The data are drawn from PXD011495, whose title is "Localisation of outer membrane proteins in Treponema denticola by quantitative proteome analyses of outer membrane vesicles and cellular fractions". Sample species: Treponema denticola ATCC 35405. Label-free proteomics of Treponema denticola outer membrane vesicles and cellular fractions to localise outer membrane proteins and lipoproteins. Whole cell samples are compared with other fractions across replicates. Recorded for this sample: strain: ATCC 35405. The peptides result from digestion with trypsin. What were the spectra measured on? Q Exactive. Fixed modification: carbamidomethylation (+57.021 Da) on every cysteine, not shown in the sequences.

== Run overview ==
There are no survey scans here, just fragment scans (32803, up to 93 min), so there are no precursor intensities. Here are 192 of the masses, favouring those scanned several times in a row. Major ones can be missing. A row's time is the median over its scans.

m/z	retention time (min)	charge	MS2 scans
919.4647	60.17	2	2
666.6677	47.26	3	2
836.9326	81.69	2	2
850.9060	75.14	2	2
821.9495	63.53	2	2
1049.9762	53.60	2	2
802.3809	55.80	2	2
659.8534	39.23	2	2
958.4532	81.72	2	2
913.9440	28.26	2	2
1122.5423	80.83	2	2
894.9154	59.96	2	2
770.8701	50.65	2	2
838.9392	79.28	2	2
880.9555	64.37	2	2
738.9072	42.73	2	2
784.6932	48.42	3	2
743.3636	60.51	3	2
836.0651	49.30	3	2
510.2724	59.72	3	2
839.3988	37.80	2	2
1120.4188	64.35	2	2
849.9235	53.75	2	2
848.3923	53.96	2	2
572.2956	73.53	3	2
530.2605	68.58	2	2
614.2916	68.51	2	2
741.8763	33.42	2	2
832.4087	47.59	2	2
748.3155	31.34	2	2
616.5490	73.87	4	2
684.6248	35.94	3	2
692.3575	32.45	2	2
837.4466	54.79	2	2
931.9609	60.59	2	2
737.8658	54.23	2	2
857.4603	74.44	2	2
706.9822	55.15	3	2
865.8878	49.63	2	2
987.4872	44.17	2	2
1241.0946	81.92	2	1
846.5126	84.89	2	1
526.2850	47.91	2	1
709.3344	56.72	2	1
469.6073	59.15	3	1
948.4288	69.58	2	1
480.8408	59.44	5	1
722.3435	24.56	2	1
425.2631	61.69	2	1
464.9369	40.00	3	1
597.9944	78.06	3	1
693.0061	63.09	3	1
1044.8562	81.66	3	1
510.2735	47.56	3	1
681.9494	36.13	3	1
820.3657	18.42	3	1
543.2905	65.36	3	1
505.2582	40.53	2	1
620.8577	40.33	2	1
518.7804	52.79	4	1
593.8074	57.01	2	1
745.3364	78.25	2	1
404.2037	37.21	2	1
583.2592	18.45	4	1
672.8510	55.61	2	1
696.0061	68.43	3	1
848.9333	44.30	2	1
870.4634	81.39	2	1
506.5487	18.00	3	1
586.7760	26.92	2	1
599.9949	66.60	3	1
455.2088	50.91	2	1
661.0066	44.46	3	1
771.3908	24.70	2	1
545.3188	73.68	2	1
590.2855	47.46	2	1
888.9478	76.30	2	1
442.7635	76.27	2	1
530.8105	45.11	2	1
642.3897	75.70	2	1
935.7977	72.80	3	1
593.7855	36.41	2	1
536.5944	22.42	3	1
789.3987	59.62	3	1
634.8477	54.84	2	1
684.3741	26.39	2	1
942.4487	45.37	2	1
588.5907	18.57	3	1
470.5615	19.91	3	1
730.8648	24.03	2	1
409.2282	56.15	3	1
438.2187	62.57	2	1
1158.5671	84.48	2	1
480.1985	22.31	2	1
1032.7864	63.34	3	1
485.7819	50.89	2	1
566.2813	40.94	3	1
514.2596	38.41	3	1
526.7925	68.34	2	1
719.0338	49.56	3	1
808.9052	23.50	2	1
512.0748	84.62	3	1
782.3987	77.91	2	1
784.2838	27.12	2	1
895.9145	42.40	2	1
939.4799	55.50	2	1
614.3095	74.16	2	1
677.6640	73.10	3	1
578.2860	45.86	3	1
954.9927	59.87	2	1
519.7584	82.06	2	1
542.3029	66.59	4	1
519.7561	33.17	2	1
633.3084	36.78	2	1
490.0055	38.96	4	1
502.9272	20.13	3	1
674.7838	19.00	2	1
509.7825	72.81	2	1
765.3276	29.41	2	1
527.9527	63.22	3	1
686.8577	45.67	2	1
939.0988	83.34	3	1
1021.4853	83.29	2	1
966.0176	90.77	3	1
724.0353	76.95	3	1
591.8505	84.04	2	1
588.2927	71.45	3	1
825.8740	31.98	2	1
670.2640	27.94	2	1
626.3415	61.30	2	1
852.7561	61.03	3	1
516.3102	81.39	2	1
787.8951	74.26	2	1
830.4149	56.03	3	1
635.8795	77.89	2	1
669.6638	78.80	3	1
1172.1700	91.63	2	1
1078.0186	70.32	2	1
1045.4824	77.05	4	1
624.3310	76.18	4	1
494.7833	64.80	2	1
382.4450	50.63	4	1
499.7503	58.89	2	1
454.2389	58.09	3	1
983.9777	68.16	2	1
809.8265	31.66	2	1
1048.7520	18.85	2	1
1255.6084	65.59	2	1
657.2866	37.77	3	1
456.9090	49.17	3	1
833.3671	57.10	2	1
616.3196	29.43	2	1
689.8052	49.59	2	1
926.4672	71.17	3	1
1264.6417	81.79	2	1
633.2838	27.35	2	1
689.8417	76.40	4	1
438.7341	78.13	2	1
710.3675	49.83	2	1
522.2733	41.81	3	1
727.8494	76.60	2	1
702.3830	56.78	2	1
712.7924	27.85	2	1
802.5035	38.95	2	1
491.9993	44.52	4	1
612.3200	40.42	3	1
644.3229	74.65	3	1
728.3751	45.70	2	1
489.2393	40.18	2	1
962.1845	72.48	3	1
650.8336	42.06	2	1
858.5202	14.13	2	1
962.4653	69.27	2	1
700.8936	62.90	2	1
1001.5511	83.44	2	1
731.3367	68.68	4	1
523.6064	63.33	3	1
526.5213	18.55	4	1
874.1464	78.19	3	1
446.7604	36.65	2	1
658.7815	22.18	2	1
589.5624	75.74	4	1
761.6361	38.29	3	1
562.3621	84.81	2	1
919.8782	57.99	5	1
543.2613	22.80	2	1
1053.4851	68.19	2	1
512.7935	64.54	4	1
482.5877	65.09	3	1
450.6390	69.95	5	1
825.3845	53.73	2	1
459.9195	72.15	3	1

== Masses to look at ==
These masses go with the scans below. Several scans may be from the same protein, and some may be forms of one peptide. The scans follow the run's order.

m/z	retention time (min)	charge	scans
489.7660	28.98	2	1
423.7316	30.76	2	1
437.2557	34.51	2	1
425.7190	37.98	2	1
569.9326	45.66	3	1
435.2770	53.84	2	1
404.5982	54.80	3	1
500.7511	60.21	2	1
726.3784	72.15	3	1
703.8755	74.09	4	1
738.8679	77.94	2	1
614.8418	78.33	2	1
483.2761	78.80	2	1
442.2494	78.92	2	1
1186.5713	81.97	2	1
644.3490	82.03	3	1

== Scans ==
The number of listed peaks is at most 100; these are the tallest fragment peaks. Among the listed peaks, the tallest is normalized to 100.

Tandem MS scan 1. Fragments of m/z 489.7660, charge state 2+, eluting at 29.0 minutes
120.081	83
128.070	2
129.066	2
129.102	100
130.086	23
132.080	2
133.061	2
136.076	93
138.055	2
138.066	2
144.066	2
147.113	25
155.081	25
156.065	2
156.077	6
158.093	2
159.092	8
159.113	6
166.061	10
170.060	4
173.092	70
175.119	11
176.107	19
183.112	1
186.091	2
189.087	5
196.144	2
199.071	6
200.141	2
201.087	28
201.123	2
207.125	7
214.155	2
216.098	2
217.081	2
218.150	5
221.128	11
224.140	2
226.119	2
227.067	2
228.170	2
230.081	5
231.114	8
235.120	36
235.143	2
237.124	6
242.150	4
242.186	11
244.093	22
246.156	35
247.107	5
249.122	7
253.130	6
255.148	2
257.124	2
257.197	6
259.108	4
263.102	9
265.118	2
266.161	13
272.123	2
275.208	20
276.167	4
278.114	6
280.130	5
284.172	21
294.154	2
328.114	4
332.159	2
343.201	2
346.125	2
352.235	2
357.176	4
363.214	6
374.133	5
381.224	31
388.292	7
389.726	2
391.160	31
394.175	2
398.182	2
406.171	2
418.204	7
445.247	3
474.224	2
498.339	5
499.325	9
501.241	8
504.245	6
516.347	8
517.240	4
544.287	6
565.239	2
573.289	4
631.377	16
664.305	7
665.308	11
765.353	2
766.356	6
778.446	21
Leading candidate: AEFDQLKK (99%)
Interpreted peaks:
- y1-H2O, 129.102
- imm F, 120.081
- a2, 173.092
- internal FDQ, 391.160
- b2, 201.087
- y1, 147.113
- y1-NH3, 130.086
- y6, 778.446
- y2, 275.208
- y5, 631.377
- y4-NH3, 499.325
- y4, 516.347
- y3, 388.292
- internal FDQL, 504.245
- y2-H2O, 257.197
- y4-H2O, 498.339
- internal DQL, 357.176
- y7-H2O^2+, 445.247
- y6^2+, 389.726

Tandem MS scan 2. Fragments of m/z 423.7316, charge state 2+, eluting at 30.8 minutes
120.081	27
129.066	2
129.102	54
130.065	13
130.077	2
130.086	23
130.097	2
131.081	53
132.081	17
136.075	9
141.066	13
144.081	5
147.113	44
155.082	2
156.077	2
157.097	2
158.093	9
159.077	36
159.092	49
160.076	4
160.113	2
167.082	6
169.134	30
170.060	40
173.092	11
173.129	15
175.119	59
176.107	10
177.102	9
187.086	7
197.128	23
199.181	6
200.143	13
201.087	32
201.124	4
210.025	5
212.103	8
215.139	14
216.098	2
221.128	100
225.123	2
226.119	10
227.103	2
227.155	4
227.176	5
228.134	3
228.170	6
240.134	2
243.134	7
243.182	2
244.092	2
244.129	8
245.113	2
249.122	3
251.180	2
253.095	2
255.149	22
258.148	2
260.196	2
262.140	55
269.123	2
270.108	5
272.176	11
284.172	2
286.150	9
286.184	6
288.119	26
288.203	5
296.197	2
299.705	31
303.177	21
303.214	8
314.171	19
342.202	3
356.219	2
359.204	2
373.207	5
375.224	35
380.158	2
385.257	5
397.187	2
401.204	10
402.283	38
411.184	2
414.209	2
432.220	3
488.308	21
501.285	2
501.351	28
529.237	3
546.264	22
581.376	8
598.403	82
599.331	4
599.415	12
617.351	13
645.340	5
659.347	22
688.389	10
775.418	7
Leading candidate: ASAEILDK (99%)
Interpreted peaks:
- y2, 262.140
- y1-H2O, 129.102
- a2, 131.081
- y1, 147.113
- b2, 159.077
- y3, 375.224
- internal SAE, 288.119
- y1-NH3, 130.086
- y4, 488.308
- internal AEI, 314.171
- b2-H2O, 141.066
- y5, 617.351
- y6, 688.389
- internal SAEI, 401.204
- b3-H2O, 212.103
- y2-H2O, 244.129
- y7, 775.418
- internal SAE-H2O, 270.108
- internal ILD, 342.202
- y2-NH3, 245.113
- internal EIL, 356.219

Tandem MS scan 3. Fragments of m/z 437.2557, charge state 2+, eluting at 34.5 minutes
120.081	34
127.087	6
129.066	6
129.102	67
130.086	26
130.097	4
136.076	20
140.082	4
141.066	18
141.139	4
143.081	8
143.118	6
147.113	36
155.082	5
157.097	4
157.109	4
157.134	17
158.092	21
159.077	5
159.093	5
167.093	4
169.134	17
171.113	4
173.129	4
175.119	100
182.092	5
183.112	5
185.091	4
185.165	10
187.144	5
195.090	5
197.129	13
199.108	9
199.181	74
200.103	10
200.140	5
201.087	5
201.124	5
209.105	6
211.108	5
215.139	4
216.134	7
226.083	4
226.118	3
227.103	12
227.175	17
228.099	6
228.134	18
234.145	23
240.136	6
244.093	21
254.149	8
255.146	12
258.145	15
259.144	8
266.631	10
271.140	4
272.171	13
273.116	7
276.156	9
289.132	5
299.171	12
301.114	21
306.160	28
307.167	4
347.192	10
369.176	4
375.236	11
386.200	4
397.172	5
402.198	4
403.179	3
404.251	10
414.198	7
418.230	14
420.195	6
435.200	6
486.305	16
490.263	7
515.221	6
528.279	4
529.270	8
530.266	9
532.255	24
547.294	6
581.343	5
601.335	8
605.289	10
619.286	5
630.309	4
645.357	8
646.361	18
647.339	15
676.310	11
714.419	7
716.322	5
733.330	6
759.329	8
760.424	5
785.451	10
Leading candidate: LLNEGISK (65%)
Interpreted peaks:
- a2, 199.181
- y1-H2O, 129.102
- y1, 147.113
- y1-NH3, 130.086
- y2, 234.145
- b2, 227.175
- y5-H2O^2+, 258.145
- y6, 647.339
- y4, 404.251
- y2-H2O, 216.134
- y7, 760.424
- y6-NH3, 630.309

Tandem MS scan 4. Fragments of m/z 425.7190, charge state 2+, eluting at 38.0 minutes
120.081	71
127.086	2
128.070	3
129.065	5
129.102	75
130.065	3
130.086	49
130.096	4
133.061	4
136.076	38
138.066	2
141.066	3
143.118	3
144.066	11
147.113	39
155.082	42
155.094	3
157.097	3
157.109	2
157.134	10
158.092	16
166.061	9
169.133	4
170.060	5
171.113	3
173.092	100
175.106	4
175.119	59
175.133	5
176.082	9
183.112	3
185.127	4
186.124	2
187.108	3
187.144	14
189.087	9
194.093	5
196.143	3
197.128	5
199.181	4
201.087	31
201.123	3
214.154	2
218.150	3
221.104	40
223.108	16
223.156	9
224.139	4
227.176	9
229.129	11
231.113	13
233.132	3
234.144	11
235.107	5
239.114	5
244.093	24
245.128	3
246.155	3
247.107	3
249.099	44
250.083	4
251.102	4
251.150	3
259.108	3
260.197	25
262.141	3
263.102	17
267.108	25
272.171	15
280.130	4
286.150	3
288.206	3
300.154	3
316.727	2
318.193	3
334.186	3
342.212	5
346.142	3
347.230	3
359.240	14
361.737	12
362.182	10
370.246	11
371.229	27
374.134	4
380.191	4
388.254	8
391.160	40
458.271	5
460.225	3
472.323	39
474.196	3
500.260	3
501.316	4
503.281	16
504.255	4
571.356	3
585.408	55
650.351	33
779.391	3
Compared with scan 1, this peptide measures about 128.09 Da lighter. The peaks in common include that scan's b2 and y1. Shifted by that mass: scan 1's y3 to 260.197 (y2 here), y4 to 388.254 (y3 here), y5 to 503.281 (y4 here), y6 to 650.351 (y5 here).
Leading candidate: AEFDQLK (99%)
Interpreted peaks:
- a2, 173.092
- y1-H2O, 129.102
- imm F, 120.081
- y1-NH3, 130.086
- internal FDQ, 391.160
- y1, 147.113
- y5, 650.351
- b2, 201.087
- y3-NH3, 371.229
- y2, 260.197
- y4, 503.281
- y3-H2O, 370.246
- y3, 388.254
- y6, 779.391

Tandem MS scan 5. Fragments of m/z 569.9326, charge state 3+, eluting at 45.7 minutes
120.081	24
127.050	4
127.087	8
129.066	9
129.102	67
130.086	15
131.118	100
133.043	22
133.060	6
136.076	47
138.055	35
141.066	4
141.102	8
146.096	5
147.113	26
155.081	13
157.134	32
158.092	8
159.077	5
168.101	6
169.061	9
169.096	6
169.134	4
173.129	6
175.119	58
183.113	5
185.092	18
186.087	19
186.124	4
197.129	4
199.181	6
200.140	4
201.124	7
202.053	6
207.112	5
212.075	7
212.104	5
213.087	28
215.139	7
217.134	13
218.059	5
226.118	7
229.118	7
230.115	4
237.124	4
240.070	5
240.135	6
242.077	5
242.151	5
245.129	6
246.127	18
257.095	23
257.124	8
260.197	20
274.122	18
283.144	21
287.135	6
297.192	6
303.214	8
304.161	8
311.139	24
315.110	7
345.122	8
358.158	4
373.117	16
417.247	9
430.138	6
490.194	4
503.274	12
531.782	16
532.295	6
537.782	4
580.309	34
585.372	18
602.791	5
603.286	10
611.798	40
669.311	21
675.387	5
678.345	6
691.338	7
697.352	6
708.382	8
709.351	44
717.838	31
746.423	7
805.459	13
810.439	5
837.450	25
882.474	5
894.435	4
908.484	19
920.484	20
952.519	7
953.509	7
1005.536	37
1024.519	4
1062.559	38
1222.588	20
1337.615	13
Leading candidate: LCPDCGPAKEYLER (99%)
Interpreted peaks:
- y1, 175.119
- imm Y, 136.076
- y5, 709.351
- y10^2+, 611.798
- y9, 1062.559
- y8, 1005.536
- y4, 580.309
- y12^2+, 717.838
- y6, 837.450
- imm C(cam), 133.043
- y11^2+, 669.311
- y10, 1222.588
- y7, 908.484
- a2, 246.127
- b2, 274.122
- y9^2+, 531.782
- internal CPD, 373.117
- y11, 1337.615
- y8^2+, 503.274
- y10-NH3^2+, 603.286
- y3, 417.247
- y2, 304.161
- y1-NH3, 158.092
- internal CGP, 315.110
- y5-H2O, 691.338
- internal GPA, 226.118
- y2-NH3, 287.135
- internal PAK, 297.192
- internal PDCG, 430.138
- y10-H2O^2+, 602.791

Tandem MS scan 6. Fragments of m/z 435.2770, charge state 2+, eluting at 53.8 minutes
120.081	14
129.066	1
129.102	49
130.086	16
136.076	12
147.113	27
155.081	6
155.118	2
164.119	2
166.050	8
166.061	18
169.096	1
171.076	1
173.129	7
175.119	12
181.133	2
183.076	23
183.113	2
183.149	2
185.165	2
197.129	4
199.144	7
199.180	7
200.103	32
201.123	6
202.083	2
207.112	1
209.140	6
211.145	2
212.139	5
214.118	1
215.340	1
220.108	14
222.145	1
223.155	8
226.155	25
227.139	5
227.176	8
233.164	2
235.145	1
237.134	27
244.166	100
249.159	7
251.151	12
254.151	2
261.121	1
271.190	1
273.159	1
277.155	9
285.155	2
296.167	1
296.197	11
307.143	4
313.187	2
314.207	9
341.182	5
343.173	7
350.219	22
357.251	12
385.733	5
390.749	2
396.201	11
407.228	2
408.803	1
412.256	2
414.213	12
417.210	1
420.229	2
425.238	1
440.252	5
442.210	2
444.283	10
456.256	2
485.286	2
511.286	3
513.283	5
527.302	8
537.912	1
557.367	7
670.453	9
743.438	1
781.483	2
Leading candidate: AQIISLPK (99%)
Interpreted peaks:
- y2, 244.166
- y1-H2O, 129.102
- b2, 200.103
- y1, 147.113
- y2-H2O, 226.155
- b2-NH3, 183.076
- y1-NH3, 130.086
- y3, 357.251
- internal IIS-H2O, 296.197
- y4, 444.283
- internal IIS, 314.207
- y6, 670.453
- y5, 557.367
- y2-NH3, 227.139
- y7-H2O^2+, 390.749
- y7-NH3, 781.483
- b3, 313.187

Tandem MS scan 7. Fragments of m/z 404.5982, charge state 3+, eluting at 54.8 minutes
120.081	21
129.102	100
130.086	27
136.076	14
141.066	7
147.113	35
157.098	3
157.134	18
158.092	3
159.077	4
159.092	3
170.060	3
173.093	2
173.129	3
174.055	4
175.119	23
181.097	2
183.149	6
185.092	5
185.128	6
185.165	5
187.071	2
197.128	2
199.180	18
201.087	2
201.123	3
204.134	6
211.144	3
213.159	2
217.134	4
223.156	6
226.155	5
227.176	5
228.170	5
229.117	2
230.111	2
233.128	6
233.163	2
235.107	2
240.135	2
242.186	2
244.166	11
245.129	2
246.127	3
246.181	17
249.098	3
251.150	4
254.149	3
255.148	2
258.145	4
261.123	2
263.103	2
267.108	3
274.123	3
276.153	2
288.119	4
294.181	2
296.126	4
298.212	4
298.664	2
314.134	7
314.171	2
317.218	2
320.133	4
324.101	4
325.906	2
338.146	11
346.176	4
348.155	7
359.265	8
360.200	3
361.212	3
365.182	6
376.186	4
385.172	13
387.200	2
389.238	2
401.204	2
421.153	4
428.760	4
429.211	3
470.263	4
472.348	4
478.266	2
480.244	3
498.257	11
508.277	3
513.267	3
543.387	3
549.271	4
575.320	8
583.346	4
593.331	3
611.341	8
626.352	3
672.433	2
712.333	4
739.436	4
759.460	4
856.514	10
Leading candidate: LIKPSEALLVK selected as M+1 (99%)
Interpreted peaks:
- y1-H2O, 129.102
- y1, 147.113
- y1-NH3, 130.086
- a2, 199.180
- y2, 246.181
- internal PSEA, 385.172
- internal PSEAL, 498.257
- y8, 856.514
- y3, 359.265
- internal PSEALL, 611.341
- internal PSE, 314.134
- b2, 227.176
- y2-H2O, 228.170
- y7, 759.460
- internal ALL, 298.212
- y4, 472.348
- internal SEA, 288.119
- internal PSE-H2O, 296.126
- b7, 739.436
- y8^2+, 428.760
- y5, 543.387
- b7-H2O^2+, 361.212
- internal SEAL, 401.204
- internal EAL, 314.171
- y6, 672.433

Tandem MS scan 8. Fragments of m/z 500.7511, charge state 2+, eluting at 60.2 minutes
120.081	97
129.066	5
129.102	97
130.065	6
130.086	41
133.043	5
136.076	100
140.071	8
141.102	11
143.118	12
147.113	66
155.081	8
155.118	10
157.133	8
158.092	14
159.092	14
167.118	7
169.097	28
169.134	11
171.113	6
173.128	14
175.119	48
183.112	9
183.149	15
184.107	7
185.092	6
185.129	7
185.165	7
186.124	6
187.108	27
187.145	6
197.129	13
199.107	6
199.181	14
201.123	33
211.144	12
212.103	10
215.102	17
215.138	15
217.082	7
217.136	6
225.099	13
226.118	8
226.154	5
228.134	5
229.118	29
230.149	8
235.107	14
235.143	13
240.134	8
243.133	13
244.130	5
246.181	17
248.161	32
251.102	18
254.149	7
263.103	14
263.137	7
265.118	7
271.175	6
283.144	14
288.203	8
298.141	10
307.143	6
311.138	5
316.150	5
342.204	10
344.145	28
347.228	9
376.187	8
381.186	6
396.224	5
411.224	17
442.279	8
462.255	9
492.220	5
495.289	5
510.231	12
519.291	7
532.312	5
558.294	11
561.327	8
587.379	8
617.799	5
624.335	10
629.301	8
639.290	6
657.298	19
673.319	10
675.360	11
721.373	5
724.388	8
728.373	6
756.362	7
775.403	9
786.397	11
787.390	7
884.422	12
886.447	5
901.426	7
Leading candidate: VDLDFYTK (99%)
Interpreted peaks:
- imm Y, 136.076
- y1-H2O, 129.102
- imm F, 120.081
- y1, 147.113
- y1-NH3, 130.086
- y2, 248.161
- internal DLD, 344.145
- a2, 187.108
- y3, 411.224
- b2, 215.102
- y6, 786.397
- y4, 558.294
- y5, 673.319
- internal LDF, 376.187
- y2-H2O, 230.149
- y7, 901.426

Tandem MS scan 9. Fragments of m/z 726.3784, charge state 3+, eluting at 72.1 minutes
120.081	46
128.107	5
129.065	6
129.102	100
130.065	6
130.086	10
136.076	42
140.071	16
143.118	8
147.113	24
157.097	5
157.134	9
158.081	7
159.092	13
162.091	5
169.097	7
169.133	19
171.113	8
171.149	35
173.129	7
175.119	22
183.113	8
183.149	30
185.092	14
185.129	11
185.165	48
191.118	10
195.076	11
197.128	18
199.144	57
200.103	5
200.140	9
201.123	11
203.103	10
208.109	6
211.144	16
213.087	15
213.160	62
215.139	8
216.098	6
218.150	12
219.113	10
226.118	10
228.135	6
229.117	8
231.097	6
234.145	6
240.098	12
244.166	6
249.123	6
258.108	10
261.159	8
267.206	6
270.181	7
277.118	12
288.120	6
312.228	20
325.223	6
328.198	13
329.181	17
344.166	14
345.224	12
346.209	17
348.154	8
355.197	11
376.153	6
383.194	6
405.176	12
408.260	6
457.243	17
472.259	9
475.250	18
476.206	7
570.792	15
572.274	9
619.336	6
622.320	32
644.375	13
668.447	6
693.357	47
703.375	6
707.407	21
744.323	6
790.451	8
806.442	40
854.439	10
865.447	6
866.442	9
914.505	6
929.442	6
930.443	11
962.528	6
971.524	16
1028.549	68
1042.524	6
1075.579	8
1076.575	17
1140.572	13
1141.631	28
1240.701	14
Leading candidate: ETGLKPVM[Oxidation]LDDGVIAFEQAK (99%)
Interpreted peaks:
- y1-H2O, 129.102
- y6, 693.357
- imm F, 120.081
- y7, 806.442
- y5, 622.320
- y1, 147.113
- b7-H2O, 707.407
- y4, 475.250
- y3-NH3, 329.181
- y3, 346.209
- y4-H2O, 457.243
- b2-H2O, 213.087
- internal PVM[Oxidation], 344.166
- y3-H2O, 328.198
- y2, 218.150
- internal FEQ, 405.176
- y2-NH3, 201.123
- y1-NH3, 130.086
- a2, 203.103
- b8-H2O, 854.439
- y2-H2O, 200.140
- internal PVM[Oxidation]LD, 572.274
- internal KPVM[Oxidation], 472.259
- internal AFE, 348.154
- internal GVI, 270.181
- y9, 962.528
- internal KPV, 325.223
- b2, 231.097
- b4-H2O, 383.194
- internal M[Oxidation]LD, 376.153
- b3, 288.120

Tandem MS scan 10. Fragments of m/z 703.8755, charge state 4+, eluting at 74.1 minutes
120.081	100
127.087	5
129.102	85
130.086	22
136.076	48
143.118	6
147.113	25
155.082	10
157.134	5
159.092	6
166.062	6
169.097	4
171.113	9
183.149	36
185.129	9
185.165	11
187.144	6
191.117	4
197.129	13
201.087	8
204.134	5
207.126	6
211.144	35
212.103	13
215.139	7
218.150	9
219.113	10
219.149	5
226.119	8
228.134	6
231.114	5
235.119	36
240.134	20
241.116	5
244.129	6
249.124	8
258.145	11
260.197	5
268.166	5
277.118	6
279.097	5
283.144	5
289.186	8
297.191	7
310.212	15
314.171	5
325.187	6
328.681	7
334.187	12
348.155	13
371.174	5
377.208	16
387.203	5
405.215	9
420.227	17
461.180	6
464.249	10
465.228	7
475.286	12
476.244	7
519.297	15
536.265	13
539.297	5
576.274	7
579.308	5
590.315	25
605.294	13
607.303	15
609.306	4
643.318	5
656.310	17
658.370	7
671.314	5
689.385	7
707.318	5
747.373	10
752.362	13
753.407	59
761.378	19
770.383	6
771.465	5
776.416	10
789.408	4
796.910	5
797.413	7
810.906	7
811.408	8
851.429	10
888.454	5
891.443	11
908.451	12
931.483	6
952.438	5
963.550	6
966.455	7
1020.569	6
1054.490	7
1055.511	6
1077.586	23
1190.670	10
Leading candidate: no reliable match

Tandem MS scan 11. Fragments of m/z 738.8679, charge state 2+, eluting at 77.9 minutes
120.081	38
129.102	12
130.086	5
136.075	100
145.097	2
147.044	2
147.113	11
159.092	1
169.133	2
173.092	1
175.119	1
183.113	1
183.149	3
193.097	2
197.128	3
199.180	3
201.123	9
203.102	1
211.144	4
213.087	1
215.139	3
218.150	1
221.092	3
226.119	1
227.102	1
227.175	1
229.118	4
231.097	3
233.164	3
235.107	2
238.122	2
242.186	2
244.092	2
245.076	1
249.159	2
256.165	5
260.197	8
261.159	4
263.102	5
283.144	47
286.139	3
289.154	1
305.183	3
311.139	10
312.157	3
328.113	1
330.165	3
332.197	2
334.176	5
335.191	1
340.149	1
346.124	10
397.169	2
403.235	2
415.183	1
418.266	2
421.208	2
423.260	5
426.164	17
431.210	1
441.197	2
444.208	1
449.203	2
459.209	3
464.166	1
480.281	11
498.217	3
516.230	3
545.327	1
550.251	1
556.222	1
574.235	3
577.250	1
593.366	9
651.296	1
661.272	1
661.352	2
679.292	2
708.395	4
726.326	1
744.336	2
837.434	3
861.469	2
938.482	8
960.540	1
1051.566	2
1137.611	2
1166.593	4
Leading candidate: YFDITEDLGYLK (99%)
Interpreted peaks:
- imm Y, 136.075
- a2, 283.144
- imm F, 120.081
- b3, 426.164
- y1-H2O, 129.102
- y4, 480.281
- y1, 147.113
- internal TED, 346.124
- b2, 311.139
- internal DI-CO, 201.123
- y5, 593.366
- y2, 260.197
- y8, 938.482
- y3, 423.260
- y1-NH3, 130.086
- internal LGY, 334.176
- internal FD, 263.102
- internal DI, 229.118
- y6, 708.395
- y10, 1166.593
- internal DLG, 286.139
- internal DITE, 459.209
- internal TE, 231.097
- internal DIT-H2O, 312.157
- internal IT-H2O, 197.128
- y7, 837.434
- internal DIT, 330.165
- internal IT, 215.139
- internal GY, 221.092
- y9, 1051.566
- internal DLGY, 449.203
- y2-H2O, 242.186
- internal FD-CO, 235.107
- internal GY-CO, 193.097
- internal ED, 245.076
- internal TED-H2O, 328.113
- internal TE-H2O, 213.087
- internal EDLG, 415.183
- internal TE-CO, 203.102

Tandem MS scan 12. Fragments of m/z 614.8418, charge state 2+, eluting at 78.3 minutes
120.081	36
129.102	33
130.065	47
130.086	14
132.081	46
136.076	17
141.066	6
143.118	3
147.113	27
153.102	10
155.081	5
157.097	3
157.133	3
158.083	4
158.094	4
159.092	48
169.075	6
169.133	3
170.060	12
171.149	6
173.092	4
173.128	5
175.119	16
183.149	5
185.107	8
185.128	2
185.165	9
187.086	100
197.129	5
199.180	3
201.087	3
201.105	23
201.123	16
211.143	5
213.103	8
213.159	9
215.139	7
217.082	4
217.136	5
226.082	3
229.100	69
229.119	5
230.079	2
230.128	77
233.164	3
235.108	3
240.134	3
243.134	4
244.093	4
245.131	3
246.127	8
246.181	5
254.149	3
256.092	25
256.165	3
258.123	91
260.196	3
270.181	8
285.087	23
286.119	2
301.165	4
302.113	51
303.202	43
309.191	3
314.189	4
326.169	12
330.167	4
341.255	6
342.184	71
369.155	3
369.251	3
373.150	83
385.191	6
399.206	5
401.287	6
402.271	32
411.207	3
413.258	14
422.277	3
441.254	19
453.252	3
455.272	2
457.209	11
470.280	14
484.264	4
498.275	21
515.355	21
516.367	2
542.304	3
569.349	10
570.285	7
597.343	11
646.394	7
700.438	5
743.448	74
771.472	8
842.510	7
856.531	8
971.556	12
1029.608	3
Leading candidate: AWDIPMLVGVK (99%)
Interpreted peaks:
- b2, 258.123
- b3, 373.150
- a2, 230.128
- y7, 743.448
- internal IPM, 342.184
- imm W, 159.092
- y3, 303.202
- y1-H2O, 129.102
- y4, 402.271
- y1, 147.113
- internal PMLVG, 498.275
- y5, 515.355
- internal PMLV, 441.254
- y1-NH3, 130.086
- internal DIP, 326.169
- y9, 971.556
- internal PMLVGV, 597.343
- internal DIPM, 457.209
- internal LVG, 270.181
- y8, 856.531
- y6, 646.394
- y2, 246.181
- internal LVGV, 369.251
- internal VGV, 256.165
- internal IPML, 455.272

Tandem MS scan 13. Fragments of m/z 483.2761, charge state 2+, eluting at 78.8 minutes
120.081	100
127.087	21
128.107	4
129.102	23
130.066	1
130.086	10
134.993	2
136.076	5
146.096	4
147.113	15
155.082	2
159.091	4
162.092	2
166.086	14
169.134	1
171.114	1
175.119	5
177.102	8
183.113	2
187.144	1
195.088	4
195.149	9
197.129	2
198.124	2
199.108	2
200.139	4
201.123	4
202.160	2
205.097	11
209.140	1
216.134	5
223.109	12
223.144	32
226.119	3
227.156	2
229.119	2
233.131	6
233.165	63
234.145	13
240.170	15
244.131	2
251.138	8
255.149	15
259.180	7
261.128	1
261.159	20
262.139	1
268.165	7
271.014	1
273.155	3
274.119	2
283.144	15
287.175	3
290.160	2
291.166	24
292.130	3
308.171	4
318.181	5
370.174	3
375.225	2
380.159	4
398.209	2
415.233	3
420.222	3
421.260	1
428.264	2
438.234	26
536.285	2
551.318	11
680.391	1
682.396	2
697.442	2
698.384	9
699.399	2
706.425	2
Leading candidate: [Delta:H(2)C(2)]-QLFLFGSK (90%)
Interpreted peaks:
- imm F, 120.081
- internal LF-CO, 233.165
- y4, 438.234
- y3, 291.166
- y1-H2O, 129.102
- a1, 127.087
- internal LF, 261.159
- y1, 147.113
- a2, 240.170
- y2, 234.145
- y5, 551.318
- internal FG, 205.097
- y1-NH3, 130.086
- y6, 698.384
- internal FG-CO, 177.102
- b2-NH3, 251.138
- b2, 268.165
- y2-H2O, 216.134
- internal LFG, 318.181
- y3-H2O, 273.155
- y4-H2O, 420.222
- internal FGS, 292.130
- b3, 415.233
- b3-NH3, 398.209
- b1, 155.082
- internal FGS-H2O, 274.119

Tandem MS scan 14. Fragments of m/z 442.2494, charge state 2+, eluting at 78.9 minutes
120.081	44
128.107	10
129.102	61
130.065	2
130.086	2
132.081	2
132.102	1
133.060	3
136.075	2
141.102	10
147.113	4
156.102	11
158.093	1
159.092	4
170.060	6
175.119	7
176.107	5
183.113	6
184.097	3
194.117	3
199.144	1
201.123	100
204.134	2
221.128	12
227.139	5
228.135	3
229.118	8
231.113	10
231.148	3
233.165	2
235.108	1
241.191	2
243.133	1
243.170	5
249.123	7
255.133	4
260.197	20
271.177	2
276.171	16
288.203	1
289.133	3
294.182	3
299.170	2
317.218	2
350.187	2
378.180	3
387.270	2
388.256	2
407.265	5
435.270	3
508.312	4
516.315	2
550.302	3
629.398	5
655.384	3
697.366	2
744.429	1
Leading candidate: DIFTFKL (75%)
Interpreted peaks:
- a2, 201.123
- imm F, 120.081
- y2, 260.197
- internal FK, 276.171
- internal FT-CO, 221.128
- internal FT-H2O, 231.113
- b2, 229.118
- internal FT, 249.123
- y3, 407.265
- y2-NH3, 243.170
- y4, 508.312
- y5, 655.384
- y1, 132.102

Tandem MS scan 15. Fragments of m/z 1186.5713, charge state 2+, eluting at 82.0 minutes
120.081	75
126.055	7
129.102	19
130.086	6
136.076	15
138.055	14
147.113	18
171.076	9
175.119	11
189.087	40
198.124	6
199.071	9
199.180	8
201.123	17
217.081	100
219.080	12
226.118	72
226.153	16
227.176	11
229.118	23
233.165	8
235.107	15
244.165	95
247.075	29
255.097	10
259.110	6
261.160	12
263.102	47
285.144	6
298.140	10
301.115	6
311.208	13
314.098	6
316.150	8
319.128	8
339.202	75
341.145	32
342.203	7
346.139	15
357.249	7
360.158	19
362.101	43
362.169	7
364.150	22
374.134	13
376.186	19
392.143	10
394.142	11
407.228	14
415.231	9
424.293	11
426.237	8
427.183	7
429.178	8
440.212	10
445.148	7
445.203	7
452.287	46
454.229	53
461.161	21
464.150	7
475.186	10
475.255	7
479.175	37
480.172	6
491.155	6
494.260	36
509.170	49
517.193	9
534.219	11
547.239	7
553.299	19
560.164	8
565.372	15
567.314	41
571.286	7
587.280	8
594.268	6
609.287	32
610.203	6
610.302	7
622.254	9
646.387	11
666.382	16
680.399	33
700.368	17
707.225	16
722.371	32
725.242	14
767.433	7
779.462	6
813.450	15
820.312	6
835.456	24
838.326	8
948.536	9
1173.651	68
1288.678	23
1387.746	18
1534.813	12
Leading candidate: SEFDMDLFVDPQIIIDSYPK (99%)
Interpreted peaks:
- b2, 217.081
- y2, 244.165
- imm F, 120.081
- internal PQI, 339.202
- y10, 1173.651
- internal DPQI, 454.229
- internal FDMD, 509.170
- internal PQII, 452.287
- internal DMD, 362.101
- a2, 189.087
- b4, 479.175
- y4, 494.260
- internal PQIIID, 680.399
- internal DPQ, 341.145
- y6, 722.371
- y5, 609.287
- y7, 835.456
- y11, 1288.678
- b3, 364.150
- y1-H2O, 129.102
- internal DLF, 376.186
- internal MDL, 360.158
- y1, 147.113
- y12, 1387.746
- y2-H2O, 226.153
- internal PQIII, 565.372
- imm Y, 136.076
- b3-H2O, 346.139
- b6, 725.242
- y3, 407.228
- internal EFD-H2O, 374.134
- y13, 1534.813
- internal FDM, 394.142
- internal IDS-H2O, 298.140
- internal EFD, 392.143
- internal DMDL, 475.186
- internal VDPQ, 440.212
- b2-H2O, 199.071
- y8, 948.536
- internal IDS, 316.150
- b7, 838.326
- internal IID, 342.203
- internal FVD, 362.169
- internal DLFV, 475.255
- y1-NH3, 130.086
- b7-H2O, 820.312

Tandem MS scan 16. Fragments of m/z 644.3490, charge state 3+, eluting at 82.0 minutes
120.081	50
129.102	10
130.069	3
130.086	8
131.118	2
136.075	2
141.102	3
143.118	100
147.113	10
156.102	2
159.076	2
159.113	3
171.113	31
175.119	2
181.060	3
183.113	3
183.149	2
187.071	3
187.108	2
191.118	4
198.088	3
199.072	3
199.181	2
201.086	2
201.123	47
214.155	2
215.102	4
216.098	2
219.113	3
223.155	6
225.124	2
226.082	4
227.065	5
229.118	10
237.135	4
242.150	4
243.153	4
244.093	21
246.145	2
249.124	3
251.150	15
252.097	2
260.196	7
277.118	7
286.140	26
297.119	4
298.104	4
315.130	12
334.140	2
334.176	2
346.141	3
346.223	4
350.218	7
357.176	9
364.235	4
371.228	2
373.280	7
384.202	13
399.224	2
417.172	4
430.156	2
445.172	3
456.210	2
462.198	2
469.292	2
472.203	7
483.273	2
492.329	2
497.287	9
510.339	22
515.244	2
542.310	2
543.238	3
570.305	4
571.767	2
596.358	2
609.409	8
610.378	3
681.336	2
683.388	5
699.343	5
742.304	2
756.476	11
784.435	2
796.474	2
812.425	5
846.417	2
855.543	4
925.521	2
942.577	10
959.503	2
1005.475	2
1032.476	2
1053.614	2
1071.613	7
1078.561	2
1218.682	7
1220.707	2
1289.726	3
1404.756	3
Leading candidate: AVDIQDAFESVFVHLLK (99%)
Interpreted peaks:
- a2, 143.118
- imm F, 120.081
- internal DI-CO, 201.123
- b2, 171.113
- b3, 286.140
- y4, 510.339
- internal QD, 244.093
- internal HL, 251.150
- internal FVH, 384.202
- internal QDA, 315.130
- y6, 756.476
- internal DI, 229.118
- y1, 147.113
- y1-H2O, 129.102
- y8, 942.577
- internal DIQ, 357.176
- internal FVHL, 497.287
- y5, 609.409
- y1-NH3, 130.086
- internal FE, 277.118
- internal VHL, 350.218
- y3, 373.280
- y9, 1071.613
- y10, 1218.682
- internal DIQD, 472.203
- y2, 260.196
- internal HL-CO, 223.155
- internal VD, 215.102
- internal IQ, 242.150
- internal HLL, 364.235
- internal VH, 237.135
- y7, 855.543
- internal AF-CO, 191.118
- y12, 1404.756
- internal DA, 187.071
- y11, 1289.726
- internal AF, 219.113
- internal FE-CO, 249.124
- internal SV-CO, 159.113
- a4, 371.228
- internal SV, 187.108
- internal DA-CO, 159.076
- y9-H2O, 1053.614
- internal QD-CO, 216.098
- internal SVF, 334.176
- internal DAF, 334.140
- b4, 399.224
- y4-H2O, 492.329
- internal IQ-CO, 214.155
- internal VFVH, 483.273
- internal QDAF, 462.198

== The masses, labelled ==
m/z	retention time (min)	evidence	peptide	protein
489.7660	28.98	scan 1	AEFDQLKK	Glutaredoxin domain-containing protein (Q73J24)
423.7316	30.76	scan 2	ASAEILDK	Flavin reductase like domain-containing protein (Q73KX4)
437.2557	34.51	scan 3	LLNEGISK (uncertain)	Transglutaminase-like domain protein (Q73Q63), if the peptide is right
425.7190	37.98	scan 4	AEFDQLK	Glutaredoxin domain-containing protein (Q73J24)
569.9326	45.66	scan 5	LCPDCGPAKEYLER	Glutaredoxin domain-containing protein (Q73J24)
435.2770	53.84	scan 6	AQIISLPK	Transglutaminase-like domain protein (Q73Q63)
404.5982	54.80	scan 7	LIKPSEALLVK selected as M+1	ptsI
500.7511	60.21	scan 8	VDLDFYTK	Transglutaminase-like domain protein (Q73Q63)
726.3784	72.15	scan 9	ETGLKPVM[Oxidation]LDDGVIAFEQAK	Flavin reductase like domain-containing protein (Q73KX4)
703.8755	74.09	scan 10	unknown	-
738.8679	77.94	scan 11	YFDITEDLGYLK	Glutaredoxin domain-containing protein (Q73J24)
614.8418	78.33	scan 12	AWDIPMLVGVK	ptsI
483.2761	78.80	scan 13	[Delta:H(2)C(2)]-QLFLFGSK	Glutaredoxin domain-containing protein (Q73J24)
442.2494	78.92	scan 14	DIFTFKL (uncertain)	Transglutaminase-like domain protein (Q73Q63), if the peptide is right
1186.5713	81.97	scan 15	SEFDMDLFVDPQIIIDSYPK	Flavin reductase like domain-containing protein (Q73KX4)
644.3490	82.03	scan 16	AVDIQDAFESVFVHLLK	ptsI

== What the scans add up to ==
- Scans 1, 4, 5, 11 and 13: 5 peptides of Glutaredoxin domain-containing protein (TDE_2752, Q73J24). These scans cover residues 4-25, 32-43 and 53-60 of its 90 residues.
- Scans 2, 9 and 15: 3 peptides of Flavin reductase like domain-containing protein (TDE_2093, Q73KX4). These scans cover residues 4-11, 111-130 and 141-160 of its 177 residues.
- Scans 6 and 8: 2 peptides of Transglutaminase-like domain protein (TDE_0581, Q73Q63). These scans cover residues 277-284 and 369-376 of its 1238 residues. Scans 3 and 14 may belong here too.
- Scans 7, 12 and 16: 3 peptides of Phosphoenolpyruvate-protein phosphotransferase (ptsI, Q73RK4). These scans cover residues 134-150, 171-181 and 205-215 of its 594 residues.